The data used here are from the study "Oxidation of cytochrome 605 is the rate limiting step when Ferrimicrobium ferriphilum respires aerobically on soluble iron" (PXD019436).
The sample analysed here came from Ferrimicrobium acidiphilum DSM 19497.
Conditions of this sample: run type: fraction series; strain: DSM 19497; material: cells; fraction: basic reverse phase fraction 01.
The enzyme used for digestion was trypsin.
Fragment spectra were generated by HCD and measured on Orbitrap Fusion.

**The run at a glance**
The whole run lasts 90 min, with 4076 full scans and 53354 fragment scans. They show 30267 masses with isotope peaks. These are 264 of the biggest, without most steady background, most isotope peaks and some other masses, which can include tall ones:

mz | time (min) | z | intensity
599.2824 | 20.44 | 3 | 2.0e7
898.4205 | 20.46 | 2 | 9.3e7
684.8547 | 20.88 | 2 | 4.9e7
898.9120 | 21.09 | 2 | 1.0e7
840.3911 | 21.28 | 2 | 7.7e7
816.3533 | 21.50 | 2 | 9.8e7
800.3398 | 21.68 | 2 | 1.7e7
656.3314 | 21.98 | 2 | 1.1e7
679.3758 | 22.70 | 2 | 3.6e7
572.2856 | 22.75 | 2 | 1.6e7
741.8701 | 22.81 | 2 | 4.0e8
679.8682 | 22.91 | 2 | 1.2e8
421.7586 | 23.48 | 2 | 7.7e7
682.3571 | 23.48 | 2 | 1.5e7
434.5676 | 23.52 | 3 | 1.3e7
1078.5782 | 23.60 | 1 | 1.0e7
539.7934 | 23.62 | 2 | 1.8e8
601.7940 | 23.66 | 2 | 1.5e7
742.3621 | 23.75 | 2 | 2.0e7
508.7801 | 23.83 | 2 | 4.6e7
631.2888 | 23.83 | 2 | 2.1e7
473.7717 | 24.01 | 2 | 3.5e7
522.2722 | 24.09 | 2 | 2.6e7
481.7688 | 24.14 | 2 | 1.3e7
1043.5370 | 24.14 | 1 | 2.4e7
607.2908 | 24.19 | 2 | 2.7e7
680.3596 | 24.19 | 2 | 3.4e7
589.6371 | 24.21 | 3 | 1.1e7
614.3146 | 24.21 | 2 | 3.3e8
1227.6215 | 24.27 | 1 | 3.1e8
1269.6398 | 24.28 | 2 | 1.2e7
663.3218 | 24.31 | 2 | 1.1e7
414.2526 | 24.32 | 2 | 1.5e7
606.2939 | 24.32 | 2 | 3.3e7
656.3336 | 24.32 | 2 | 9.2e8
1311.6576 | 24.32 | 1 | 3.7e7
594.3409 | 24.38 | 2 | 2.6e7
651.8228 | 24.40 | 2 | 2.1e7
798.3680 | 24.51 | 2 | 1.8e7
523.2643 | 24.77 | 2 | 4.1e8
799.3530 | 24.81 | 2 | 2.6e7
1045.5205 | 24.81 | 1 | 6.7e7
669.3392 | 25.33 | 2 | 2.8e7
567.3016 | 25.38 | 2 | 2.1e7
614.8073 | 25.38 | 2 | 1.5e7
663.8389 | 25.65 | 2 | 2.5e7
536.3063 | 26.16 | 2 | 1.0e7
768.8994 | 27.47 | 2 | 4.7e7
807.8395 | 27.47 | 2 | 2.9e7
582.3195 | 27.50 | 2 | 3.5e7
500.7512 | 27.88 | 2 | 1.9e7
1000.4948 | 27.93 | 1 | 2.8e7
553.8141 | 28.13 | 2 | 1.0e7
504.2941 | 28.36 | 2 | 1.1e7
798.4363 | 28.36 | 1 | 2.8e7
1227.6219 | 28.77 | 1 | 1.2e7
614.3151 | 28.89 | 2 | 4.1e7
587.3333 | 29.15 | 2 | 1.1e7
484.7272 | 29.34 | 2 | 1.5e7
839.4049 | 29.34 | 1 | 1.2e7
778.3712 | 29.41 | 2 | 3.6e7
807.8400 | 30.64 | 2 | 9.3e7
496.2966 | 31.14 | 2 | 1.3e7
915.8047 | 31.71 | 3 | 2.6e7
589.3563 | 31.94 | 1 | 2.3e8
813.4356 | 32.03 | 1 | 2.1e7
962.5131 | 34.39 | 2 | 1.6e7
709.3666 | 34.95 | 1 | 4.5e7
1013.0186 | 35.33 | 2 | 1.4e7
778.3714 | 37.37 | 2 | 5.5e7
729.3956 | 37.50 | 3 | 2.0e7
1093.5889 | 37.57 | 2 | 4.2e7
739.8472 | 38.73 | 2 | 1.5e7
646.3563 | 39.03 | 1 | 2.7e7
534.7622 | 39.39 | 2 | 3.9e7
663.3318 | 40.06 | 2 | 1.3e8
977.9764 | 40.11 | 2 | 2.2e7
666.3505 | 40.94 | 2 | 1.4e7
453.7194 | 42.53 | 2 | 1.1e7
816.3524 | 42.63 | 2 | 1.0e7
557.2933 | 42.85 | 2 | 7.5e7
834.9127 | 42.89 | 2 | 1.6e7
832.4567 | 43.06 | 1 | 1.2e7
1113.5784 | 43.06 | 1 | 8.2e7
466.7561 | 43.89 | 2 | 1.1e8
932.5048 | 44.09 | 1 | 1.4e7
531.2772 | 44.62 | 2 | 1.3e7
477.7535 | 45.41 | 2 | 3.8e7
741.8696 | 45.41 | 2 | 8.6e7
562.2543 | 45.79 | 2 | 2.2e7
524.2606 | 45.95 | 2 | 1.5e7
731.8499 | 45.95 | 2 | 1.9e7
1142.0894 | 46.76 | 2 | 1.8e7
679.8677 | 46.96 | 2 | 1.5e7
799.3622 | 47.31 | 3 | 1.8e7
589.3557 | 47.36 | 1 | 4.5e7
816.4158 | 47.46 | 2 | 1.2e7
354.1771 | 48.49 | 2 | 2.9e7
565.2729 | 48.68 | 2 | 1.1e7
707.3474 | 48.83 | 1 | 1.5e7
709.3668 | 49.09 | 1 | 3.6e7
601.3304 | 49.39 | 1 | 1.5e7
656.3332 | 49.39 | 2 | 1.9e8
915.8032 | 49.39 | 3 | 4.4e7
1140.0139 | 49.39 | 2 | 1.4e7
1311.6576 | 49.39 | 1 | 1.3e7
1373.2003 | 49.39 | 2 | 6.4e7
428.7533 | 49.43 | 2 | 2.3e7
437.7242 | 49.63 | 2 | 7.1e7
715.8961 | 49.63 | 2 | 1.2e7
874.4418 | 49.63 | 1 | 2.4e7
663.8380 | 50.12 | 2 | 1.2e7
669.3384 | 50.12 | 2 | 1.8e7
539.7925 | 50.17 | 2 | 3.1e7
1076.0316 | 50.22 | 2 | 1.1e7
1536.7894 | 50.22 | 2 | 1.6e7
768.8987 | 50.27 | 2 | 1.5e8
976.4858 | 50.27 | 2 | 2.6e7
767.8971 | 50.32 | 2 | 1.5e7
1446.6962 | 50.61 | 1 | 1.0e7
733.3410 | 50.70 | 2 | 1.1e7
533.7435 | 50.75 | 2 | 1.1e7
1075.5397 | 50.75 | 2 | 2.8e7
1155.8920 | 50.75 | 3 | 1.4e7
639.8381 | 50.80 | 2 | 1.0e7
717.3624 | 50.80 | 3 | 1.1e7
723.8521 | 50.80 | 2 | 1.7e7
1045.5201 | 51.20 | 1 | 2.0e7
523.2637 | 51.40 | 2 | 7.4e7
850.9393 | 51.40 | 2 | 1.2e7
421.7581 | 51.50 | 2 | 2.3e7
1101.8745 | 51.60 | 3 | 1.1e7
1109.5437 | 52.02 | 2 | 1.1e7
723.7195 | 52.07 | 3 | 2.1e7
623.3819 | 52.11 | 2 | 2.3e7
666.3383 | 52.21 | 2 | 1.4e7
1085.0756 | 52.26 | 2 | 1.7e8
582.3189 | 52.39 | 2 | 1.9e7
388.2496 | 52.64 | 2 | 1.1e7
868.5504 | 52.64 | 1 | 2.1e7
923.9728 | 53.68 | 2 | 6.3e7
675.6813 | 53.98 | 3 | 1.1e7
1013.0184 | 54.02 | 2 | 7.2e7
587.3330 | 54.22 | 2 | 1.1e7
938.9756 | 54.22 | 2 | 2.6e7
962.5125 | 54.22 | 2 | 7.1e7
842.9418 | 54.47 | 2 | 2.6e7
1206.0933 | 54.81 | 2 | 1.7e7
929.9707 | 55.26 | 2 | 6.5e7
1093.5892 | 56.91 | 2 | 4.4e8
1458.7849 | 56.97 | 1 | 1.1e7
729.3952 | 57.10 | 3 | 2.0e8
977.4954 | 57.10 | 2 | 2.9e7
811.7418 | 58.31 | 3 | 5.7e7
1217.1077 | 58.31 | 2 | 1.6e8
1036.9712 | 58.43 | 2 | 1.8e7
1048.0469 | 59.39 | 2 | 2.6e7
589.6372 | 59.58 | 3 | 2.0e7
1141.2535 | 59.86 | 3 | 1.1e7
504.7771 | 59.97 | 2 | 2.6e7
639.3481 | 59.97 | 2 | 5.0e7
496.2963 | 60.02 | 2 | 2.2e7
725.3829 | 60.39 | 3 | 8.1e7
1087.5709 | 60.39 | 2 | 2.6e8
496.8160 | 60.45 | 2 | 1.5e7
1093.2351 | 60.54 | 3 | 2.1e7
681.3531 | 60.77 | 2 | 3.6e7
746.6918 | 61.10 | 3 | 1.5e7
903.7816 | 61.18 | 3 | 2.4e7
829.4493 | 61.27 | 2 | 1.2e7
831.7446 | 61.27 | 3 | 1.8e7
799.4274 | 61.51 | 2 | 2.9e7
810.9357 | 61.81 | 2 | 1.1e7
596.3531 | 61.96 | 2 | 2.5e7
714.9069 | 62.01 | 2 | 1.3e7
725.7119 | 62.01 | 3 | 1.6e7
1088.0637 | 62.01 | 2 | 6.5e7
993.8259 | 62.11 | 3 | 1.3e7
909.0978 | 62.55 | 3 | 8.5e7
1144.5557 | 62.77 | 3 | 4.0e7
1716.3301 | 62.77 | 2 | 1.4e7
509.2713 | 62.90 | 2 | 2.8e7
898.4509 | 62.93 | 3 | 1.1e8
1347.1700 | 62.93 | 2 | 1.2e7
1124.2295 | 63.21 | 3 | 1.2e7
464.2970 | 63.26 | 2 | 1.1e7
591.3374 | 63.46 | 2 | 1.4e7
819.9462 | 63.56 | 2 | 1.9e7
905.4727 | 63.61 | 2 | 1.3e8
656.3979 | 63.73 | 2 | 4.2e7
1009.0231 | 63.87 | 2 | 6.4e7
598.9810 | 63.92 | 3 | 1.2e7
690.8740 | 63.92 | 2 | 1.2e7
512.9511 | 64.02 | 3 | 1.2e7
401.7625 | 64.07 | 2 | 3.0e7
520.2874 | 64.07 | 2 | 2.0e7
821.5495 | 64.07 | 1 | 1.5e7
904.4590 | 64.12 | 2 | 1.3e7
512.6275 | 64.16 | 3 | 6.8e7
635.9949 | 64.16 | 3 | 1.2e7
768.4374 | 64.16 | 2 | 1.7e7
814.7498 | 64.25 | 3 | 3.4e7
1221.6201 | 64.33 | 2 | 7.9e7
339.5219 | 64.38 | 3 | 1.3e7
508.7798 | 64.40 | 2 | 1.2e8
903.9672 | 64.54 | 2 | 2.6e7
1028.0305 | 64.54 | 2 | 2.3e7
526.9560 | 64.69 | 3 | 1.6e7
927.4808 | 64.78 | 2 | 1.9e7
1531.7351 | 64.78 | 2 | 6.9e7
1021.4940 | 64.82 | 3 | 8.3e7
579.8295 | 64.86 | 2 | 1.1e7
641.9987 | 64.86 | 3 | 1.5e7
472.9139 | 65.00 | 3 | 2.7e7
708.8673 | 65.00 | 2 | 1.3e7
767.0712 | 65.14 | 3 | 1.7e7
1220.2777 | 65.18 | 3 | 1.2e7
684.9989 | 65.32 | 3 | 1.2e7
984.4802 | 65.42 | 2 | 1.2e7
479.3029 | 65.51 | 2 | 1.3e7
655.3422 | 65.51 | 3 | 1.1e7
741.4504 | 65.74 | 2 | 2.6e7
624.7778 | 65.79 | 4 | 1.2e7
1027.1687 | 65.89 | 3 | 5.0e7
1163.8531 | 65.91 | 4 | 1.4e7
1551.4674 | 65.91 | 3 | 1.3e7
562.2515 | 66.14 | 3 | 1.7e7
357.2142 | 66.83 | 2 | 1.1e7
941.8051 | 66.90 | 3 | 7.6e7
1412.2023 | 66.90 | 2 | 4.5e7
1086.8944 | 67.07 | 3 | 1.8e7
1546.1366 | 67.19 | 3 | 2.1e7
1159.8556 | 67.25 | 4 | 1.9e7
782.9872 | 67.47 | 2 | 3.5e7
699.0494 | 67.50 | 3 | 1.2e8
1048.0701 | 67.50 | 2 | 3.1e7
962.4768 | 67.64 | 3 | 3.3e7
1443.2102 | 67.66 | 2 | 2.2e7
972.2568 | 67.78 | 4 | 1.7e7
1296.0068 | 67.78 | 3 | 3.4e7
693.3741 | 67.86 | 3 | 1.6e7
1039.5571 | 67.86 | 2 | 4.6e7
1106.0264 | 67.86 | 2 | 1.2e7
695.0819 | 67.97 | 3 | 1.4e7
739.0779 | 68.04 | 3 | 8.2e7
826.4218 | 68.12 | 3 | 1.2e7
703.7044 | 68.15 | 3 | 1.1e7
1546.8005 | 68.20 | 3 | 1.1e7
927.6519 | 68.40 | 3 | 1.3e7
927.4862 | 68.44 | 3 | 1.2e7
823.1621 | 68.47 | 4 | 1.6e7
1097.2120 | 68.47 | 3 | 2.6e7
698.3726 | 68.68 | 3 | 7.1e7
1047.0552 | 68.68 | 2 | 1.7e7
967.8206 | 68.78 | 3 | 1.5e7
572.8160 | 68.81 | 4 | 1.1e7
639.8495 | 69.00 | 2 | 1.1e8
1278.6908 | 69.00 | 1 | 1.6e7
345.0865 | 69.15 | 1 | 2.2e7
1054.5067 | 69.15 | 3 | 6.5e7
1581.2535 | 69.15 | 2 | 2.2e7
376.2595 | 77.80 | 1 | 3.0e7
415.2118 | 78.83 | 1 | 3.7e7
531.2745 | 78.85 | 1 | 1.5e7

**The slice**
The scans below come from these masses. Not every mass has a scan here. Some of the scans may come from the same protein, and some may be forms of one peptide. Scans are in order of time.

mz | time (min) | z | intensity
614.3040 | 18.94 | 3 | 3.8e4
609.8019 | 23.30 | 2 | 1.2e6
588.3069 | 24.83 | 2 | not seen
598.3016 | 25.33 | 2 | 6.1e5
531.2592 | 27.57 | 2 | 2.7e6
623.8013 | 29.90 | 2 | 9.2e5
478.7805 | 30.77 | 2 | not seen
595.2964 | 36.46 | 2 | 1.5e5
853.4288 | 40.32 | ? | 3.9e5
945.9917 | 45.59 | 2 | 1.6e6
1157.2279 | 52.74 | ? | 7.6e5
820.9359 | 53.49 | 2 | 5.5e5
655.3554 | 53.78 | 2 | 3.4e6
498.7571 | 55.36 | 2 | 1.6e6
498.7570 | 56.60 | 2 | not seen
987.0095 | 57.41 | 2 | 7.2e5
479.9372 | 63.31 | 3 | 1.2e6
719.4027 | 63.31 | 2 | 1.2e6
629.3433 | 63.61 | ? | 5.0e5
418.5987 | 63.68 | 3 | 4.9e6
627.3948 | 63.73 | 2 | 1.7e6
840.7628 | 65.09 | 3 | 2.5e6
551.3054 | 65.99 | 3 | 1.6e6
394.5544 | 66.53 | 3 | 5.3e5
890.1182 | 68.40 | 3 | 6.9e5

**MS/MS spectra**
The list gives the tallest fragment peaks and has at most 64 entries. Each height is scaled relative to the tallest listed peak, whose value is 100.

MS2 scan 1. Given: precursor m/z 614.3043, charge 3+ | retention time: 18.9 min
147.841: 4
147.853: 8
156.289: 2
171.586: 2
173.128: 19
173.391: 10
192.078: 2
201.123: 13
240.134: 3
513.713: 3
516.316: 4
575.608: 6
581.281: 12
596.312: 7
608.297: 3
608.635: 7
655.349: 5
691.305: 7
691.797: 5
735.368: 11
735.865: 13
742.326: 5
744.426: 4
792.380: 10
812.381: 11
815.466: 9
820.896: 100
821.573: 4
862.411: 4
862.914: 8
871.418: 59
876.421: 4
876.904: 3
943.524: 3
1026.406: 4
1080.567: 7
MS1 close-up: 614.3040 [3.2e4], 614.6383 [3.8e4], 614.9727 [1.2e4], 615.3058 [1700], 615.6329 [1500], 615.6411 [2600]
Sequence: VTGNC(cam)TQHQAEVANAIK
Match confidence: 0.99
Alternatives: nothing close
From: Small ribosomal subunit protein bS18 (rpsR, A0A0D8FV83)
What each peak is: {"516.316": "y5+", "744.426": "y7+", "815.466": "y8+", "943.524": "y9+", "1080.567": "y10+", "655.349": "y12++", "735.368": "y13++", "792.380": "y14++", "820.896": "y15++", "871.418": "y16++", "581.281": "y16+++", "201.123": "b2+", "596.312": "y11-NH3++", "812.381": "y15-NH3++", "862.411": "y16-H2O++", "862.914": "y16-NH3++", "240.134": "b3-H2O+", "173.128": "a2+", "608.297": "prec-H2O+++", "608.635": "prec-NH3+++", "735.865": "y13++ M+1"}

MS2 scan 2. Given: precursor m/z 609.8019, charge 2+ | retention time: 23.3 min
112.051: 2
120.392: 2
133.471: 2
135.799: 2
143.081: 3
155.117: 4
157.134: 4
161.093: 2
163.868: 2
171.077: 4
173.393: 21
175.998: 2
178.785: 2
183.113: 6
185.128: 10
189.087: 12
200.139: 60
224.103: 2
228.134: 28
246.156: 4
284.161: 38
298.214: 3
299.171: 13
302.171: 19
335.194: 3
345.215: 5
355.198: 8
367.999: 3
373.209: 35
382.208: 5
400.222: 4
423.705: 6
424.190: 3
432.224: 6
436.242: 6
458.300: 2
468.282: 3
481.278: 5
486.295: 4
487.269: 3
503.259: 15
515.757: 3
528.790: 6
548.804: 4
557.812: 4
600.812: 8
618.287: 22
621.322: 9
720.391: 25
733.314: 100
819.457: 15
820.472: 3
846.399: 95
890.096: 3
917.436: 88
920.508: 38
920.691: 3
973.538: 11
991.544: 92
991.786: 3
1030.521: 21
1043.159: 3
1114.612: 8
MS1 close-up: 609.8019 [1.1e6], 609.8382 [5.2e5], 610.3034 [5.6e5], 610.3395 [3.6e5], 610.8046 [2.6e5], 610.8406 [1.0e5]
Sequence: STLAIDDAGEAR
Match confidence: 0.99
Alternatives: nothing close
From: Probable transcriptional regulatory protein FEAC_02710 (FEAC_02710, A0A0D8FY58)
What each peak is: {"246.156": "y2+", "432.224": "y4+", "503.259": "y5+", "618.287": "y6+", "733.314": "y7+", "846.399": "y8+", "423.705": "y8++", "917.436": "y9+", "1030.521": "y10+", "189.087": "b2+", "302.171": "b3+", "373.209": "b4+", "486.295": "b5+", "171.077": "b2-H2O+", "284.161": "b3-H2O+", "355.198": "b4-H2O+", "468.282": "b5-H2O+", "161.093": "a2+", "345.215": "a4+", "458.300": "a5+", "157.134": "internal LA-CO", "185.128": "internal LA", "298.214": "internal LAI"}

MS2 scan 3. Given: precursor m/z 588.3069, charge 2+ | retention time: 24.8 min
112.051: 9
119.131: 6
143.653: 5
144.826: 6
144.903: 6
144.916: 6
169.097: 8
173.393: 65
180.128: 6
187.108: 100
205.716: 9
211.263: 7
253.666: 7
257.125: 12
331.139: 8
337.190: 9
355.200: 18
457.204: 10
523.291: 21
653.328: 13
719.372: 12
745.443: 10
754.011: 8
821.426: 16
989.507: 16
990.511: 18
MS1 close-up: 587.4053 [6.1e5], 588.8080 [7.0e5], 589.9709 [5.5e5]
Sequence: AGQAEPVPAPAPA
Match confidence: 0.90
Alternatives: nothing close
From: Small ribosomal subunit protein uS2 (rpsB, A0A0D8FWS9)
What each peak is: {"187.108": "y2+", "355.200": "y4+", "523.291": "y6+", "257.125": "b3+", "457.204": "b5+", "653.328": "b7+", "821.426": "b9+", "989.507": "b11+", "169.097": "y2-H2O+", "337.190": "y4-H2O+", "990.511": "b11+ M+1"}

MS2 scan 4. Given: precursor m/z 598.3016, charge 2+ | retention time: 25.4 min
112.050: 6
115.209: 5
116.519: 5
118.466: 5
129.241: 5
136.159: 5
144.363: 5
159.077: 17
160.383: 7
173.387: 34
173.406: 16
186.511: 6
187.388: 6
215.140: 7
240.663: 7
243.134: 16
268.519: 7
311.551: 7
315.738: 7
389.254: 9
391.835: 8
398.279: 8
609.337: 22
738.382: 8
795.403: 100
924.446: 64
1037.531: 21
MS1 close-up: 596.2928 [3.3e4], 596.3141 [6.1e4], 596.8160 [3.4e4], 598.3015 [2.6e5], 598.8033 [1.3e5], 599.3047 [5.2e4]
Sequence: SALEGEGYTIR
Match confidence: 0.99
Alternatives: nothing close
From: Probable transcriptional regulatory protein FEAC_02710 (FEAC_02710, A0A0D8FY58)
What each peak is: {"389.254": "y3+", "609.337": "y5+", "738.382": "y6+", "795.403": "y7+", "924.446": "y8+", "1037.531": "y9+", "159.077": "b2+", "215.140": "internal TI", "243.134": "internal LE"}

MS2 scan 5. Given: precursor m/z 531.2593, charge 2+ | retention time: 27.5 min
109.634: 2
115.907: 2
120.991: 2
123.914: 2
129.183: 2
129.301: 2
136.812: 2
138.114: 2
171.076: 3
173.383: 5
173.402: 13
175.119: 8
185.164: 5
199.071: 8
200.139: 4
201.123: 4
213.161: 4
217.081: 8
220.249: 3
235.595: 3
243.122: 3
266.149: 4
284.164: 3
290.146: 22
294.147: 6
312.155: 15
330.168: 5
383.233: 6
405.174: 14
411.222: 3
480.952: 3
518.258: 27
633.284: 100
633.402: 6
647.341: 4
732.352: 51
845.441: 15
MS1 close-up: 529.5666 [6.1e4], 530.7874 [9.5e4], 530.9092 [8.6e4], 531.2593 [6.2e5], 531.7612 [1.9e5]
Sequence: ESLVDLDDR
Match confidence: 0.99
Alternatives: nothing close
From: dTDP-glucose 4,6-dehydratase (rffG1, A0A0D8FY04)
What each peak is: {"175.119": "y1+", "290.146": "y2+", "405.174": "y3+", "518.258": "y4+", "633.284": "y5+", "732.352": "y6+", "845.441": "y7+", "217.081": "b2+", "330.168": "b3+", "199.071": "b2-H2O+", "312.155": "b3-H2O+", "411.222": "b4-H2O+", "185.164": "internal LV-CO", "201.123": "internal SL", "213.161": "internal LV"}

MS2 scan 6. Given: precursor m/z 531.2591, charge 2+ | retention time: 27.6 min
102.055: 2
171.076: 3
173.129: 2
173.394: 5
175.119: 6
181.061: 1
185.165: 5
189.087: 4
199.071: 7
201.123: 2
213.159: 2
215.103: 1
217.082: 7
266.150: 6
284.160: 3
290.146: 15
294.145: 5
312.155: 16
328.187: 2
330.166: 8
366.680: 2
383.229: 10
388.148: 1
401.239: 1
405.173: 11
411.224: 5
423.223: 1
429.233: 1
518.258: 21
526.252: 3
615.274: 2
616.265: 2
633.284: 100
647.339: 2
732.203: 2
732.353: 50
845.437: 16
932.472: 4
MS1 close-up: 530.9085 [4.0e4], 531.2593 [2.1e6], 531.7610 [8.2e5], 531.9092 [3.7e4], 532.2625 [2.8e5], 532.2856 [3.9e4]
Same precursor as scan 5 and at about the same time. Shared peaks include that scan's b3+, y1+, y2+, y3+, y4+, y5+, y6+ and y7+.
Sequence: ESLVDLDDR
Match confidence: 0.99
Alternatives: nothing close
From: dTDP-glucose 4,6-dehydratase (rffG1, A0A0D8FY04)
What each peak is: {"175.119": "y1+", "290.146": "y2+", "405.173": "y3+", "518.258": "y4+", "633.284": "y5+", "732.353": "y6+", "366.680": "y6++", "845.437": "y7+", "423.223": "y7++", "932.472": "y8+", "217.082": "b2+", "330.166": "b3+", "429.233": "b4+", "388.148": "y3-NH3+", "615.274": "y5-H2O+", "199.071": "b2-H2O+", "312.155": "b3-H2O+", "411.224": "b4-H2O+", "526.252": "b5-H2O+", "102.055": "a1+", "189.087": "a2+", "401.239": "a4+", "173.129": "internal SL-CO", "185.165": "internal LV-CO", "201.123": "internal SL", "213.159": "internal LV", "215.103": "internal VD", "328.187": "internal LVD"}

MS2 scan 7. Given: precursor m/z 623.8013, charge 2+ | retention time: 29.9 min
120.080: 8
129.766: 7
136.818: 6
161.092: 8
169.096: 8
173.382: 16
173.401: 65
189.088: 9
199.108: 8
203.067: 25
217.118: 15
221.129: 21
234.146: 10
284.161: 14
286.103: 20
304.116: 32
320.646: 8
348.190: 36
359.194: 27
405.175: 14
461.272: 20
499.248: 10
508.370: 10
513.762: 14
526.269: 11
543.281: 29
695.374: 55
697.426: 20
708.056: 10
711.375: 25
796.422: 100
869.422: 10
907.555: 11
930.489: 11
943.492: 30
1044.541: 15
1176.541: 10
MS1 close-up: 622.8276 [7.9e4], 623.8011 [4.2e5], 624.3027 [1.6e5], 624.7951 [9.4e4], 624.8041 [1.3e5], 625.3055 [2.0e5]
Sequence: SDTFTAYLNSK
Match confidence: 0.99
Alternatives: nothing close
From: Lipoprotein (FEAC_11280, A0A0D8FV87)
What each peak is: {"234.146": "y2+", "348.190": "y3+", "461.272": "y4+", "695.374": "y6+", "796.422": "y7+", "943.492": "y8+", "1044.541": "y9+", "203.067": "b2+", "304.116": "b3+", "217.118": "y2-NH3+", "286.103": "b3-H2O+", "120.080": "imm. F"}

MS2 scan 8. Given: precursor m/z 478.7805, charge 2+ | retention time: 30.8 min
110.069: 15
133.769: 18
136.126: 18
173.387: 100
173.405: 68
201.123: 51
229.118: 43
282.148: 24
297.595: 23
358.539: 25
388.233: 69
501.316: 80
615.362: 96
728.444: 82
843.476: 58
Sequence: LDLNLGGVR
Match confidence: 0.99
Alternatives: nothing close
From: Small ribosomal subunit protein uS2 (rpsB, A0A0D8FWS9)
What each peak is: {"388.233": "y4+", "501.316": "y5+", "615.362": "y6+", "728.444": "y7+", "843.476": "y8+", "229.118": "b2+", "201.123": "a2+"}

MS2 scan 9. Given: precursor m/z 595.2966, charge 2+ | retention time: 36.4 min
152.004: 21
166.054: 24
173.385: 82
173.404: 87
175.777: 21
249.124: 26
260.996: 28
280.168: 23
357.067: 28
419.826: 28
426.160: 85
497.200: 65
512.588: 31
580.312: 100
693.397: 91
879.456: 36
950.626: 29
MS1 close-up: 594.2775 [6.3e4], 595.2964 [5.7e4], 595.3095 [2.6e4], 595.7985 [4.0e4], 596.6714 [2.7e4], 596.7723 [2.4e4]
Sequence: (pyro)-QAQDAIAQYAK
Match confidence: 0.90
Alternatives: nothing close
From: Small ribosomal subunit protein uS2 (rpsB, A0A0D8FWS9)
What each peak is: {"580.312": "y5+", "693.397": "y6+", "879.456": "y8+", "426.160": "b4+", "497.200": "b5+"}

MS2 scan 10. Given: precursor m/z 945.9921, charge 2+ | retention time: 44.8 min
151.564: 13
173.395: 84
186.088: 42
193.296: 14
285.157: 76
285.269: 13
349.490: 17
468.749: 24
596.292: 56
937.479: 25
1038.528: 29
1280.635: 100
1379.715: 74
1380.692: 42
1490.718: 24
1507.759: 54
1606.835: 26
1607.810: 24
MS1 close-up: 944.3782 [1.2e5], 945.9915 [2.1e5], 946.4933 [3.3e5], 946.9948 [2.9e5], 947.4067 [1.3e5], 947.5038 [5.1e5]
Sequence: GQVVQVNQTELVSSSSTK
Match confidence: 0.90
Alternatives: nothing close
From: Lipoprotein (FEAC_11280, A0A0D8FV87)
What each peak is: {"596.292": "y6+", "937.479": "y9+", "1038.528": "y10+", "1280.635": "y12+", "1379.715": "y13+", "1507.759": "y14+", "1606.835": "y15+", "186.088": "b2+", "285.157": "b3+", "1490.718": "y14-NH3+"}

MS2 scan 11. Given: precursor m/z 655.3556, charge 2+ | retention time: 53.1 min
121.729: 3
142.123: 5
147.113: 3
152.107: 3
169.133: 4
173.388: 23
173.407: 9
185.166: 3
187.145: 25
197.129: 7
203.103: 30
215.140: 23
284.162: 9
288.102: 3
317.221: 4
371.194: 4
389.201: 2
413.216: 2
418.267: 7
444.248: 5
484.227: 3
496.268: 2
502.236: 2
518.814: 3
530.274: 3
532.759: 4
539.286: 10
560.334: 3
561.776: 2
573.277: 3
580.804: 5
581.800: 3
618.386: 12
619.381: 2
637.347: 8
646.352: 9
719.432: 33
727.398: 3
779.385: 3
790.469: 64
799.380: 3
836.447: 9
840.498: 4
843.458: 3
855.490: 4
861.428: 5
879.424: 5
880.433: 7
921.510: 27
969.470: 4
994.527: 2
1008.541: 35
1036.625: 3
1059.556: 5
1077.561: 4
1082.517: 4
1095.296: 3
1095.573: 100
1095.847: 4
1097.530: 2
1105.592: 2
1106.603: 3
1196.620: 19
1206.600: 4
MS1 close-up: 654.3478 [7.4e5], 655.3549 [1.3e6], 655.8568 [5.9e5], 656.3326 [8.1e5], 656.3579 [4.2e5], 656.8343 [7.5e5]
Sequence: LTSSMATSLTGLK
Match confidence: 0.99
Alternatives: nothing close
From: Lipoprotein (FEAC_11280, A0A0D8FV87)
What each peak is: {"147.113": "y1+", "317.221": "y3+", "418.267": "y4+", "618.386": "y6+", "719.432": "y7+", "790.469": "y8+", "921.510": "y9+", "1008.541": "y10+", "1095.573": "y11+", "1196.620": "y12+", "215.140": "b2+", "389.201": "b4+", "1077.561": "y11-H2O+", "539.286": "y11-H2O++", "197.129": "b2-H2O+", "284.162": "b3-H2O+", "371.194": "b4-H2O+", "502.236": "b5-H2O+", "573.277": "b6-H2O+", "187.145": "a2+", "646.352": "prec-H2O++"}

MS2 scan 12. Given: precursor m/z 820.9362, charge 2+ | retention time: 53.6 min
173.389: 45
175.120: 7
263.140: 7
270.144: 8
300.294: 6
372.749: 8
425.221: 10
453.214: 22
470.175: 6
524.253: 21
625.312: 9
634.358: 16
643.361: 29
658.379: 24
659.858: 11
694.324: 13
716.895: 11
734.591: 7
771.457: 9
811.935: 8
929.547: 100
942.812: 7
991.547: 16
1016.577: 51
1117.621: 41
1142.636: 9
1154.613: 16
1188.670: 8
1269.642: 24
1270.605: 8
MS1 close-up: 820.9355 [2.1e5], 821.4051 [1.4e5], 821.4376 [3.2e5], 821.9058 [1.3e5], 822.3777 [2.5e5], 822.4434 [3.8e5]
Sequence: (pyro)-QPFPATSPGSISSLLR
Match confidence: 0.90
Alternatives: nothing close
From: Lipoprotein (FEAC_11280, A0A0D8FV87)
What each peak is: {"175.120": "y1+", "929.547": "y9+", "1016.577": "y10+", "1117.621": "y11+", "1188.670": "y12+", "643.361": "y13++", "716.895": "y14++", "453.214": "b4+", "524.253": "b5+", "634.358": "y13-H2O++", "694.324": "b7-H2O+", "425.221": "a4+", "811.935": "prec-H2O++", "270.144": "internal PAT"}

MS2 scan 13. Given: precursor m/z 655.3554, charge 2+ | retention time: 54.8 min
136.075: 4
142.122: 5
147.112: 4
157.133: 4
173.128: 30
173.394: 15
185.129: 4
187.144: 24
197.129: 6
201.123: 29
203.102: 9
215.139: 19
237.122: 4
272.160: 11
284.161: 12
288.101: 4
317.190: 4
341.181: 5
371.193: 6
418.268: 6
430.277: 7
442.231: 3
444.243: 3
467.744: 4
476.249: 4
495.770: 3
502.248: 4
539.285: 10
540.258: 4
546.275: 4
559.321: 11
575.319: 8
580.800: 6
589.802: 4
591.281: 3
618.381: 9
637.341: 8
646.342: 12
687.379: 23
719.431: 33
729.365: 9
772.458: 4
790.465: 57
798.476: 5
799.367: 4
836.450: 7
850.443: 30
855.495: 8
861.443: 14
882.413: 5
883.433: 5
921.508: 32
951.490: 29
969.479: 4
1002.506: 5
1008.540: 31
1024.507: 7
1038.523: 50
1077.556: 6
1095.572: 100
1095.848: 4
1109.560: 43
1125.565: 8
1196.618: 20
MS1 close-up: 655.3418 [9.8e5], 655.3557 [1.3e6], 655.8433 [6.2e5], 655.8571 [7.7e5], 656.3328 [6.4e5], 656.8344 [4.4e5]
Same precursor as scan 11, but 2 min later. Recurring here: scan 11's y4+, y6+, y7+, y8+, y9+, y10+, y11+ and y12+.
Sequence: LTSSMATSLTGLK
Match confidence: 0.99
Alternatives: nothing close
From: Lipoprotein (FEAC_11280, A0A0D8FV87)
What each peak is: {"147.112": "y1+", "418.268": "y4+", "618.381": "y6+", "719.431": "y7+", "790.465": "y8+", "921.508": "y9+", "1008.540": "y10+", "1095.572": "y11+", "1196.618": "y12+", "215.139": "b2+", "591.281": "b6+", "772.458": "y8-H2O+", "495.770": "y10-H2O++", "1077.556": "y11-H2O+", "539.285": "y11-H2O++", "197.129": "b2-H2O+", "284.161": "b3-H2O+", "371.193": "b4-H2O+", "187.144": "a2+"}
Another precursor seems to contribute: SLASTYQELAAR, 2+, precursor 655.34. Ions: b2+ 201.123, b3+ 272.160, y4+ 430.277, y5+ 559.321, y6+ 687.379, y7+ 850.443, y8+ 951.490, y9+ 1038.523, y10+ 1109.560

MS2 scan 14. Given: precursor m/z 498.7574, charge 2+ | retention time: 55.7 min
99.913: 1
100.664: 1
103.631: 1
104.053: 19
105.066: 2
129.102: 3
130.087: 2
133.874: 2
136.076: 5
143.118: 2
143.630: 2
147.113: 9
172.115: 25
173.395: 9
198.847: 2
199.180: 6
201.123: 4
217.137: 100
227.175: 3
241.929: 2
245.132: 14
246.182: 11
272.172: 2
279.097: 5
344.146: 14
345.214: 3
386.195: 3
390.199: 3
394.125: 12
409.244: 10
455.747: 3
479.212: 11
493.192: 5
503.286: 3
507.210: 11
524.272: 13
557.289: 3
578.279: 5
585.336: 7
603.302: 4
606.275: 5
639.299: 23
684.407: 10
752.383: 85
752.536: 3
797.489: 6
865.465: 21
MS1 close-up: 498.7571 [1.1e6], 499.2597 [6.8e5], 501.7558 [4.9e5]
Sequence: MIIDDYVK
Match confidence: 0.99
Alternatives: nothing close
From: Succinate dehydrogenase hydrophobic membrane anchor subunit (FEAC_26470, A0A0D8FRM8)
What each peak is: {"147.113": "y1+", "246.182": "y2+", "409.244": "y3+", "524.272": "y4+", "639.299": "y5+", "752.383": "y6+", "865.465": "y7+", "245.132": "b2+", "129.102": "y1-H2O+", "130.087": "y1-NH3+", "217.137": "a2+", "199.180": "internal II-CO", "227.175": "internal II", "279.097": "internal DY", "344.146": "internal IDD", "394.125": "internal DDY", "493.192": "internal DDYV", "507.210": "internal IDDY", "104.053": "imm. M", "136.076": "imm. Y"}

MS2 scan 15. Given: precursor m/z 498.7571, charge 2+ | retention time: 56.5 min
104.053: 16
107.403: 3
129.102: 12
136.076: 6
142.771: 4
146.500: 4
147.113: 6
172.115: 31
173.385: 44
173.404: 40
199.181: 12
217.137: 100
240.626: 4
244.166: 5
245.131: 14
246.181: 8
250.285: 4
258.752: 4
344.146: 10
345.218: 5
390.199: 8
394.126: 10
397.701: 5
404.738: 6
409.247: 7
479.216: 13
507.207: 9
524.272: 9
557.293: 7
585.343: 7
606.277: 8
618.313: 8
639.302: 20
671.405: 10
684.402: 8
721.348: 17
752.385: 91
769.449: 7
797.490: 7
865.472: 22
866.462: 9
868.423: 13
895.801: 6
The same precursor as scan 14. Recurring here: that scan's b2+, y1+, y2+, y3+, y4+, y5+, y6+ and y7+.
Sequence: MIIDDYVK
Match confidence: 0.99
Alternatives: nothing close
From: Succinate dehydrogenase hydrophobic membrane anchor subunit (FEAC_26470, A0A0D8FRM8)
What each peak is: {"147.113": "y1+", "246.181": "y2+", "409.247": "y3+", "524.272": "y4+", "639.302": "y5+", "752.385": "y6+", "865.472": "y7+", "245.131": "b2+", "129.102": "y1-H2O+", "217.137": "a2+", "344.146": "internal IDD", "394.126": "internal DDY", "507.207": "internal IDDY", "104.053": "imm. M", "136.076": "imm. Y"}

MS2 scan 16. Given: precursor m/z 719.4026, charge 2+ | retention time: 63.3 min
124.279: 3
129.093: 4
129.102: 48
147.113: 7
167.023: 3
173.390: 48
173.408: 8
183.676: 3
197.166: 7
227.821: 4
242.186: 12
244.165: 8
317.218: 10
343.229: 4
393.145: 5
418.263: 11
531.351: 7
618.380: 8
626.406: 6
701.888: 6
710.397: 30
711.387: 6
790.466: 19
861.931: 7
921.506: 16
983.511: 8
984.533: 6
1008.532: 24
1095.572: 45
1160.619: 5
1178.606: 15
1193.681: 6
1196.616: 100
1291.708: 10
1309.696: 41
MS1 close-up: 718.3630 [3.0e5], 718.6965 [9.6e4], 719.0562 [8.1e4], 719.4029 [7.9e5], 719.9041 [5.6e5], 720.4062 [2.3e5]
Compared with scan 11, this peptide measures about 128.09 Da heavier. Recurring here: that scan's y3+, y4+, y6+, y8+, y9+, y10+, y11+ and y12+. Moved by the same mass: scan 11's b2+ to 343.229 (b3+ here).
Sequence: KLTSSMATSLTGLK
Match confidence: 0.99
Alternatives: nothing close
From: Lipoprotein (FEAC_11280, A0A0D8FV87)
What each peak is: {"147.113": "y1+", "317.218": "y3+", "418.263": "y4+", "531.351": "y5+", "618.380": "y6+", "790.466": "y8+", "921.506": "y9+", "1008.532": "y10+", "1095.572": "y11+", "1196.616": "y12+", "1309.696": "y13+", "242.186": "b2+", "343.229": "b3+", "1178.606": "b12+", "1291.708": "b13+", "129.102": "y1-H2O+", "710.397": "prec-H2O++"}

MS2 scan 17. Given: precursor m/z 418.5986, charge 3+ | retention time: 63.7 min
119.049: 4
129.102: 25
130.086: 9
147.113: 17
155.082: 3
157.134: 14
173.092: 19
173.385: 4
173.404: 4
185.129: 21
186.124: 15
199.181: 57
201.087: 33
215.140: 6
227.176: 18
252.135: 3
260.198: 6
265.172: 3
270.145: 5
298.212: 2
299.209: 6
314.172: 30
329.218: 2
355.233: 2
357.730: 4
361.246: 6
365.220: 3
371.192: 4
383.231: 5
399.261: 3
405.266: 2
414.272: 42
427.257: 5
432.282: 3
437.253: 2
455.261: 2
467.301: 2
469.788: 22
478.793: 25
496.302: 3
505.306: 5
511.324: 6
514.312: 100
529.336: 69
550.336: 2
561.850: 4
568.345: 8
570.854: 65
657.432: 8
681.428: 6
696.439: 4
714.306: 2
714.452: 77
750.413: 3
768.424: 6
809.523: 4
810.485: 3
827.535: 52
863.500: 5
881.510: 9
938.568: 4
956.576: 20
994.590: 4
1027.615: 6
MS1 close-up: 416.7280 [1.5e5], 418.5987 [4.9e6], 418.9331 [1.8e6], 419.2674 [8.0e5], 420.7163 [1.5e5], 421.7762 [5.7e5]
Sequence: ILAELGKPATLK
Match confidence: 0.99
Alternatives: nothing close
From: dTDP-glucose 4,6-dehydratase (rffG1, A0A0D8FY04)
What each peak is: {"147.113": "y1+", "260.198": "y2+", "361.246": "y3+", "432.282": "y4+", "529.336": "y5+", "265.172": "y5++", "657.432": "y6+", "329.218": "y6++", "714.452": "y7+", "357.730": "y7++", "827.535": "y8+", "414.272": "y8++", "956.576": "y9+", "478.793": "y9++", "1027.615": "y10+", "514.312": "y10++", "570.854": "y11++", "227.176": "b2+", "298.212": "b3+", "427.257": "b4+", "994.590": "b10+", "129.102": "y1-H2O+", "130.086": "y1-NH3+", "511.324": "y5-H2O+", "696.439": "y7-H2O+", "809.523": "y8-H2O+", "405.266": "y8-H2O++", "938.568": "y9-H2O+", "469.788": "y9-H2O++", "505.306": "y10-H2O++", "561.850": "y11-H2O++", "199.181": "a2+", "399.261": "a4+", "155.082": "internal AT-H2O", "157.134": "internal LA-CO", "173.092": "internal AT", "185.129": "internal LA", "186.124": "internal GK", "201.087": "internal AE", "215.140": "internal TL", "252.135": "internal PAT-H2O", "270.145": "internal PAT", "299.209": "internal LGK", "314.172": "internal LAE", "371.192": "internal AELG", "383.231": "internal PATL"}

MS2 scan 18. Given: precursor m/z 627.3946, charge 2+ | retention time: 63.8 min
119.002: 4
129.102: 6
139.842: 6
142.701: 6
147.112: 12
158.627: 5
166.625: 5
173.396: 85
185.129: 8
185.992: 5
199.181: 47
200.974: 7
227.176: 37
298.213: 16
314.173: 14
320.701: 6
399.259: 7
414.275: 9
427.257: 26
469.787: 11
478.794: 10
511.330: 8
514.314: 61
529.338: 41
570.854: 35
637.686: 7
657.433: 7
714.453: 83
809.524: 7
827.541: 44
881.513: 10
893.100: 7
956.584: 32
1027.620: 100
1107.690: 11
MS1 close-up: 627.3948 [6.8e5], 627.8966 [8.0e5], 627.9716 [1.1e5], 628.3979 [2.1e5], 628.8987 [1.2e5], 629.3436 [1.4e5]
The same neutral mass as scan 17, at another charge and at about the same time. Recurring here: that scan's y7+, y8+, y8++, y9+, y9++, y10+, y10++ and y11++.
Sequence: ILAELGKPATLK
Match confidence: 0.99
Alternatives: nothing close
From: dTDP-glucose 4,6-dehydratase (rffG1, A0A0D8FY04)
What each peak is: {"147.112": "y1+", "529.338": "y5+", "657.433": "y6+", "714.453": "y7+", "827.541": "y8+", "414.275": "y8++", "956.584": "y9+", "478.794": "y9++", "1027.620": "y10+", "514.314": "y10++", "570.854": "y11++", "227.176": "b2+", "298.213": "b3+", "427.257": "b4+", "1107.690": "b11+", "129.102": "y1-H2O+", "511.330": "y5-H2O+", "809.524": "y8-H2O+", "469.787": "y9-H2O++", "199.181": "a2+", "399.259": "a4+", "185.129": "internal LA", "314.173": "internal LAE"}

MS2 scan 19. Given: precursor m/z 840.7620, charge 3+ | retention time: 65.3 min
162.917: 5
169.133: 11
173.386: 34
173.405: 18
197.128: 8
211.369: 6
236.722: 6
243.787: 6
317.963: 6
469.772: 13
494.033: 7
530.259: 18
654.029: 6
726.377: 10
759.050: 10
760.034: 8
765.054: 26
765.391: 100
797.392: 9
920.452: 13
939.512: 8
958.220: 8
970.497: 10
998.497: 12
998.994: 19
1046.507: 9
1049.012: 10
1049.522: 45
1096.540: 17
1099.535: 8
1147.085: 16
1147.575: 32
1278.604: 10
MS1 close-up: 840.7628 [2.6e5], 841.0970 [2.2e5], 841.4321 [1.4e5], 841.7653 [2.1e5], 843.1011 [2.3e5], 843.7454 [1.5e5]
Sequence: AGVPVTGVFTSLLGDDHQPVPNDGK
Match confidence: 0.90
Alternatives: nothing close
From: Long-chain-fatty-acid--CoA ligase (FEAC_00250, A0A0D8FY06)
What each peak is: {"530.259": "y5+", "726.377": "y7+", "920.452": "y17++", "998.497": "y19++", "1049.012": "y20++", "1147.085": "y22++", "765.054": "y22+++", "998.994": "y19++ M+1"}

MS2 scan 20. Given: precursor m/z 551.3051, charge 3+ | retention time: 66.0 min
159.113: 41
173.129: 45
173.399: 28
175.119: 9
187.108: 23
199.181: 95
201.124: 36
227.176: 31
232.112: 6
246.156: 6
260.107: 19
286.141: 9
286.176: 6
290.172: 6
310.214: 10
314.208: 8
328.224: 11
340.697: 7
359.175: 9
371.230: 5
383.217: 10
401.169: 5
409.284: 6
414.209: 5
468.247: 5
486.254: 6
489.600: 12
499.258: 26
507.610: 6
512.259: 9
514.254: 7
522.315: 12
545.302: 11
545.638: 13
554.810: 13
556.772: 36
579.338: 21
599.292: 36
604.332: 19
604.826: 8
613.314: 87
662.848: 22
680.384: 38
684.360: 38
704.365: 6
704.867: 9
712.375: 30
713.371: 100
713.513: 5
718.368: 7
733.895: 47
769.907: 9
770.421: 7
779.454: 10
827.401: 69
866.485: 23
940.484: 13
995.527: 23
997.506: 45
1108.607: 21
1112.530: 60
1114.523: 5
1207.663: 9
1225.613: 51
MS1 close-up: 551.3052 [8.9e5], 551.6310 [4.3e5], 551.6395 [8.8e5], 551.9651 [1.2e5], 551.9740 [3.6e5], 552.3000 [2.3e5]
Sequence: LITVLDGLDLSEHAR
Match confidence: 0.99
Alternatives: nothing close
From: Long-chain-fatty-acid--CoA ligase (FEAC_00250, A0A0D8FY06)
What each peak is: {"175.119": "y1+", "246.156": "y2+", "383.217": "y3+", "512.259": "y4+", "599.292": "y5+", "712.375": "y6+", "827.401": "y7+", "414.209": "y7++", "940.484": "y8+", "997.506": "y9+", "499.258": "y9++", "1112.530": "y10+", "556.772": "y10++", "1225.613": "y11+", "613.314": "y11++", "662.848": "y12++", "713.371": "y13++", "769.907": "y14++", "227.176": "b2+", "328.224": "b3+", "704.365": "y13-H2O++", "310.214": "b3-H2O+", "409.284": "b4-H2O+", "199.181": "a2+", "545.302": "prec-H2O+++", "173.129": "internal TV-CO", "201.124": "internal TV", "286.141": "internal LDG", "314.208": "internal ITV", "401.169": "internal DGLD", "545.638": "prec-H2O+++ M+1", "704.867": "y13-H2O++ M+1"}

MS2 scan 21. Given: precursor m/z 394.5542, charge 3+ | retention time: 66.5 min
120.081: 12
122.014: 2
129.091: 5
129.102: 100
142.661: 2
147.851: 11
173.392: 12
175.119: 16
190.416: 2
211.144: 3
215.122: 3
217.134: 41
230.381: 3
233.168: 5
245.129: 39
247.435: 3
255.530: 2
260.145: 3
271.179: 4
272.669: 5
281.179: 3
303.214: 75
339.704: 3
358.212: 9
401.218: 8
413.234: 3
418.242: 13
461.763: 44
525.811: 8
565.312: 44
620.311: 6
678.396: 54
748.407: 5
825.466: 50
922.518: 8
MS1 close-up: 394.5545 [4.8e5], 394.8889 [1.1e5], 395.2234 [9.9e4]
Sequence: MKPFIFDKR
Match confidence: 0.99
Alternatives: nothing close
From: Small ribosomal subunit protein uS2 (rpsB, A0A0D8FWS9)
What each peak is: {"175.119": "y1+", "303.214": "y2+", "418.242": "y3+", "565.312": "y4+", "678.396": "y5+", "339.704": "y5++", "825.466": "y6+", "413.234": "y6++", "922.518": "y7+", "461.763": "y7++", "525.811": "y8++", "260.145": "b2+", "401.218": "y3-NH3+", "217.134": "internal PF-CO", "245.129": "internal PF", "358.212": "internal PFI", "620.311": "internal PFIFD", "748.407": "internal PFIFDK", "120.081": "imm. F"}

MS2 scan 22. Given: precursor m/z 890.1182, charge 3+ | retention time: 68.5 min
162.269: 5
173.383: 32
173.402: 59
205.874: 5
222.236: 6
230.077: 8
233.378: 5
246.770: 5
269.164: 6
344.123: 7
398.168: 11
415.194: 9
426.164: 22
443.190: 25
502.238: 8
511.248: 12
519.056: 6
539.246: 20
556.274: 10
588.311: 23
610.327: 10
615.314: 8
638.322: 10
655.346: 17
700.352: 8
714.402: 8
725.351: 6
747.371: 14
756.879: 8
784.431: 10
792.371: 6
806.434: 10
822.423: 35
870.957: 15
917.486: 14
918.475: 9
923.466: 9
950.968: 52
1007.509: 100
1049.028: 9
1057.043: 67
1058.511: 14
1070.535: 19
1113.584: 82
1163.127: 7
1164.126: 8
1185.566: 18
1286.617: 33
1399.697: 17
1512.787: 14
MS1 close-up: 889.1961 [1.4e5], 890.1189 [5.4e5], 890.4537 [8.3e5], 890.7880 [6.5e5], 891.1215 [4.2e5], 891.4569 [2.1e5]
Sequence: GGDNVLVLC(cam)EVLLTDFTPHPTNTR
Match confidence: 0.99
Alternatives: nothing close
From: Glutamine synthetase (glnII, A0A0D8FUH5)
What each peak is: {"588.311": "y5+", "822.423": "y7+", "923.466": "y8+", "1070.535": "y9+", "1185.566": "y10+", "1286.617": "y11+", "1399.697": "y12+", "700.352": "y12++", "1512.787": "y13+", "806.434": "y14++", "870.957": "y15++", "950.968": "y16++", "1007.509": "y17++", "1057.043": "y18++", "1113.584": "y19++", "1163.127": "y20++", "230.077": "b3+", "344.123": "b4+", "443.190": "b5+", "556.274": "b6+", "655.346": "b7+", "426.164": "b5-NH3+", "539.246": "b6-NH3+", "638.322": "b7-NH3+", "415.194": "a5+"}

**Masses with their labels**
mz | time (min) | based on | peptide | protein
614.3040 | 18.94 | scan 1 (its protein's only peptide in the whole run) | VTGNC(cam)TQHQAEVANAIK | rpsR (rests on one peptide)
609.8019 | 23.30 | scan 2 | STLAIDDAGEAR | Probable transcriptional regulatory protein FEAC_02710 (A0A0D8FY58)
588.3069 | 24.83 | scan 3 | AGQAEPVPAPAPA | rpsB
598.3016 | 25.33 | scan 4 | SALEGEGYTIR | Probable transcriptional regulatory protein FEAC_02710 (A0A0D8FY58)
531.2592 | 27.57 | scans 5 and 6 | ESLVDLDDR | rffG1
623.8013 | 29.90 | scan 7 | SDTFTAYLNSK | Lipoprotein (A0A0D8FV87)
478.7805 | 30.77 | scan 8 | LDLNLGGVR | rpsB
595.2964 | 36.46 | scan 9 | (pyro)-QAQDAIAQYAK | rpsB
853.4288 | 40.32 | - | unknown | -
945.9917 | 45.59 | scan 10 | GQVVQVNQTELVSSSSTK | Lipoprotein (A0A0D8FV87)
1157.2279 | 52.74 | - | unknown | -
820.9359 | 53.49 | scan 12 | (pyro)-QPFPATSPGSISSLLR | Lipoprotein (A0A0D8FV87)
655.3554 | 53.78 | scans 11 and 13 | LTSSMATSLTGLK | Lipoprotein (A0A0D8FV87)
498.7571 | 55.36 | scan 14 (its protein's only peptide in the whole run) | MIIDDYVK | Succinate dehydrogenase hydrophobic membrane anchor subunit (A0A0D8FRM8) (rests on one peptide)
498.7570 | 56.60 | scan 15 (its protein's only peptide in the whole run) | MIIDDYVK | Succinate dehydrogenase hydrophobic membrane anchor subunit (A0A0D8FRM8) (rests on one peptide)
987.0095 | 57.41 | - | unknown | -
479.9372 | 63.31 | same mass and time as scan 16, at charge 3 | KLTSSMATSLTGLK | Lipoprotein (A0A0D8FV87)
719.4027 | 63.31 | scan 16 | KLTSSMATSLTGLK | Lipoprotein (A0A0D8FV87)
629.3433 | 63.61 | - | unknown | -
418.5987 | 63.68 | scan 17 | ILAELGKPATLK | rffG1
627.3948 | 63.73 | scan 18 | ILAELGKPATLK | rffG1
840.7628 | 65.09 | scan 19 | AGVPVTGVFTSLLGDDHQPVPNDGK | Long-chain-fatty-acid--CoA ligase (A0A0D8FY06)
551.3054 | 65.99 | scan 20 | LITVLDGLDLSEHAR | Long-chain-fatty-acid--CoA ligase (A0A0D8FY06)
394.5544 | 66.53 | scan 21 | MKPFIFDKR | rpsB
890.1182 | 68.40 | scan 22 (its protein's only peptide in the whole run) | GGDNVLVLC(cam)EVLLTDFTPHPTNTR | glnII (rests on one peptide)

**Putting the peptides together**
- Scans 2 and 4: 2 peptides of Probable transcriptional regulatory protein FEAC_02710 (FEAC_02710, A0A0D8FY58). These scans cover residues 184-194 and 204-215 of its 249 residues.
- Scans 3, 8, 9 and 21: 4 peptides of Small ribosomal subunit protein uS2 (rpsB, A0A0D8FWS9). These scans cover residues 30-38, 78-88, 147-155 and 231-243 of its 245 residues.
- Scans 5, 6, 17 and 18: 2 peptides of dTDP-glucose 4,6-dehydratase (rffG1, A0A0D8FY04). These scans cover residues 42-50 and 257-268 of its 337 residues.
- Scans 7, 10, 11, 12, 13 and 16: 5 peptides of Lipoprotein (FEAC_11280, A0A0D8FV87). These scans cover residues 111-126 and 162-204 of its 236 residues.
- Scans 19 and 20: 2 peptides of Long-chain-fatty-acid--CoA ligase (FEAC_00250, A0A0D8FY06). These scans cover residues 48-62 and 349-373 of its 527 residues.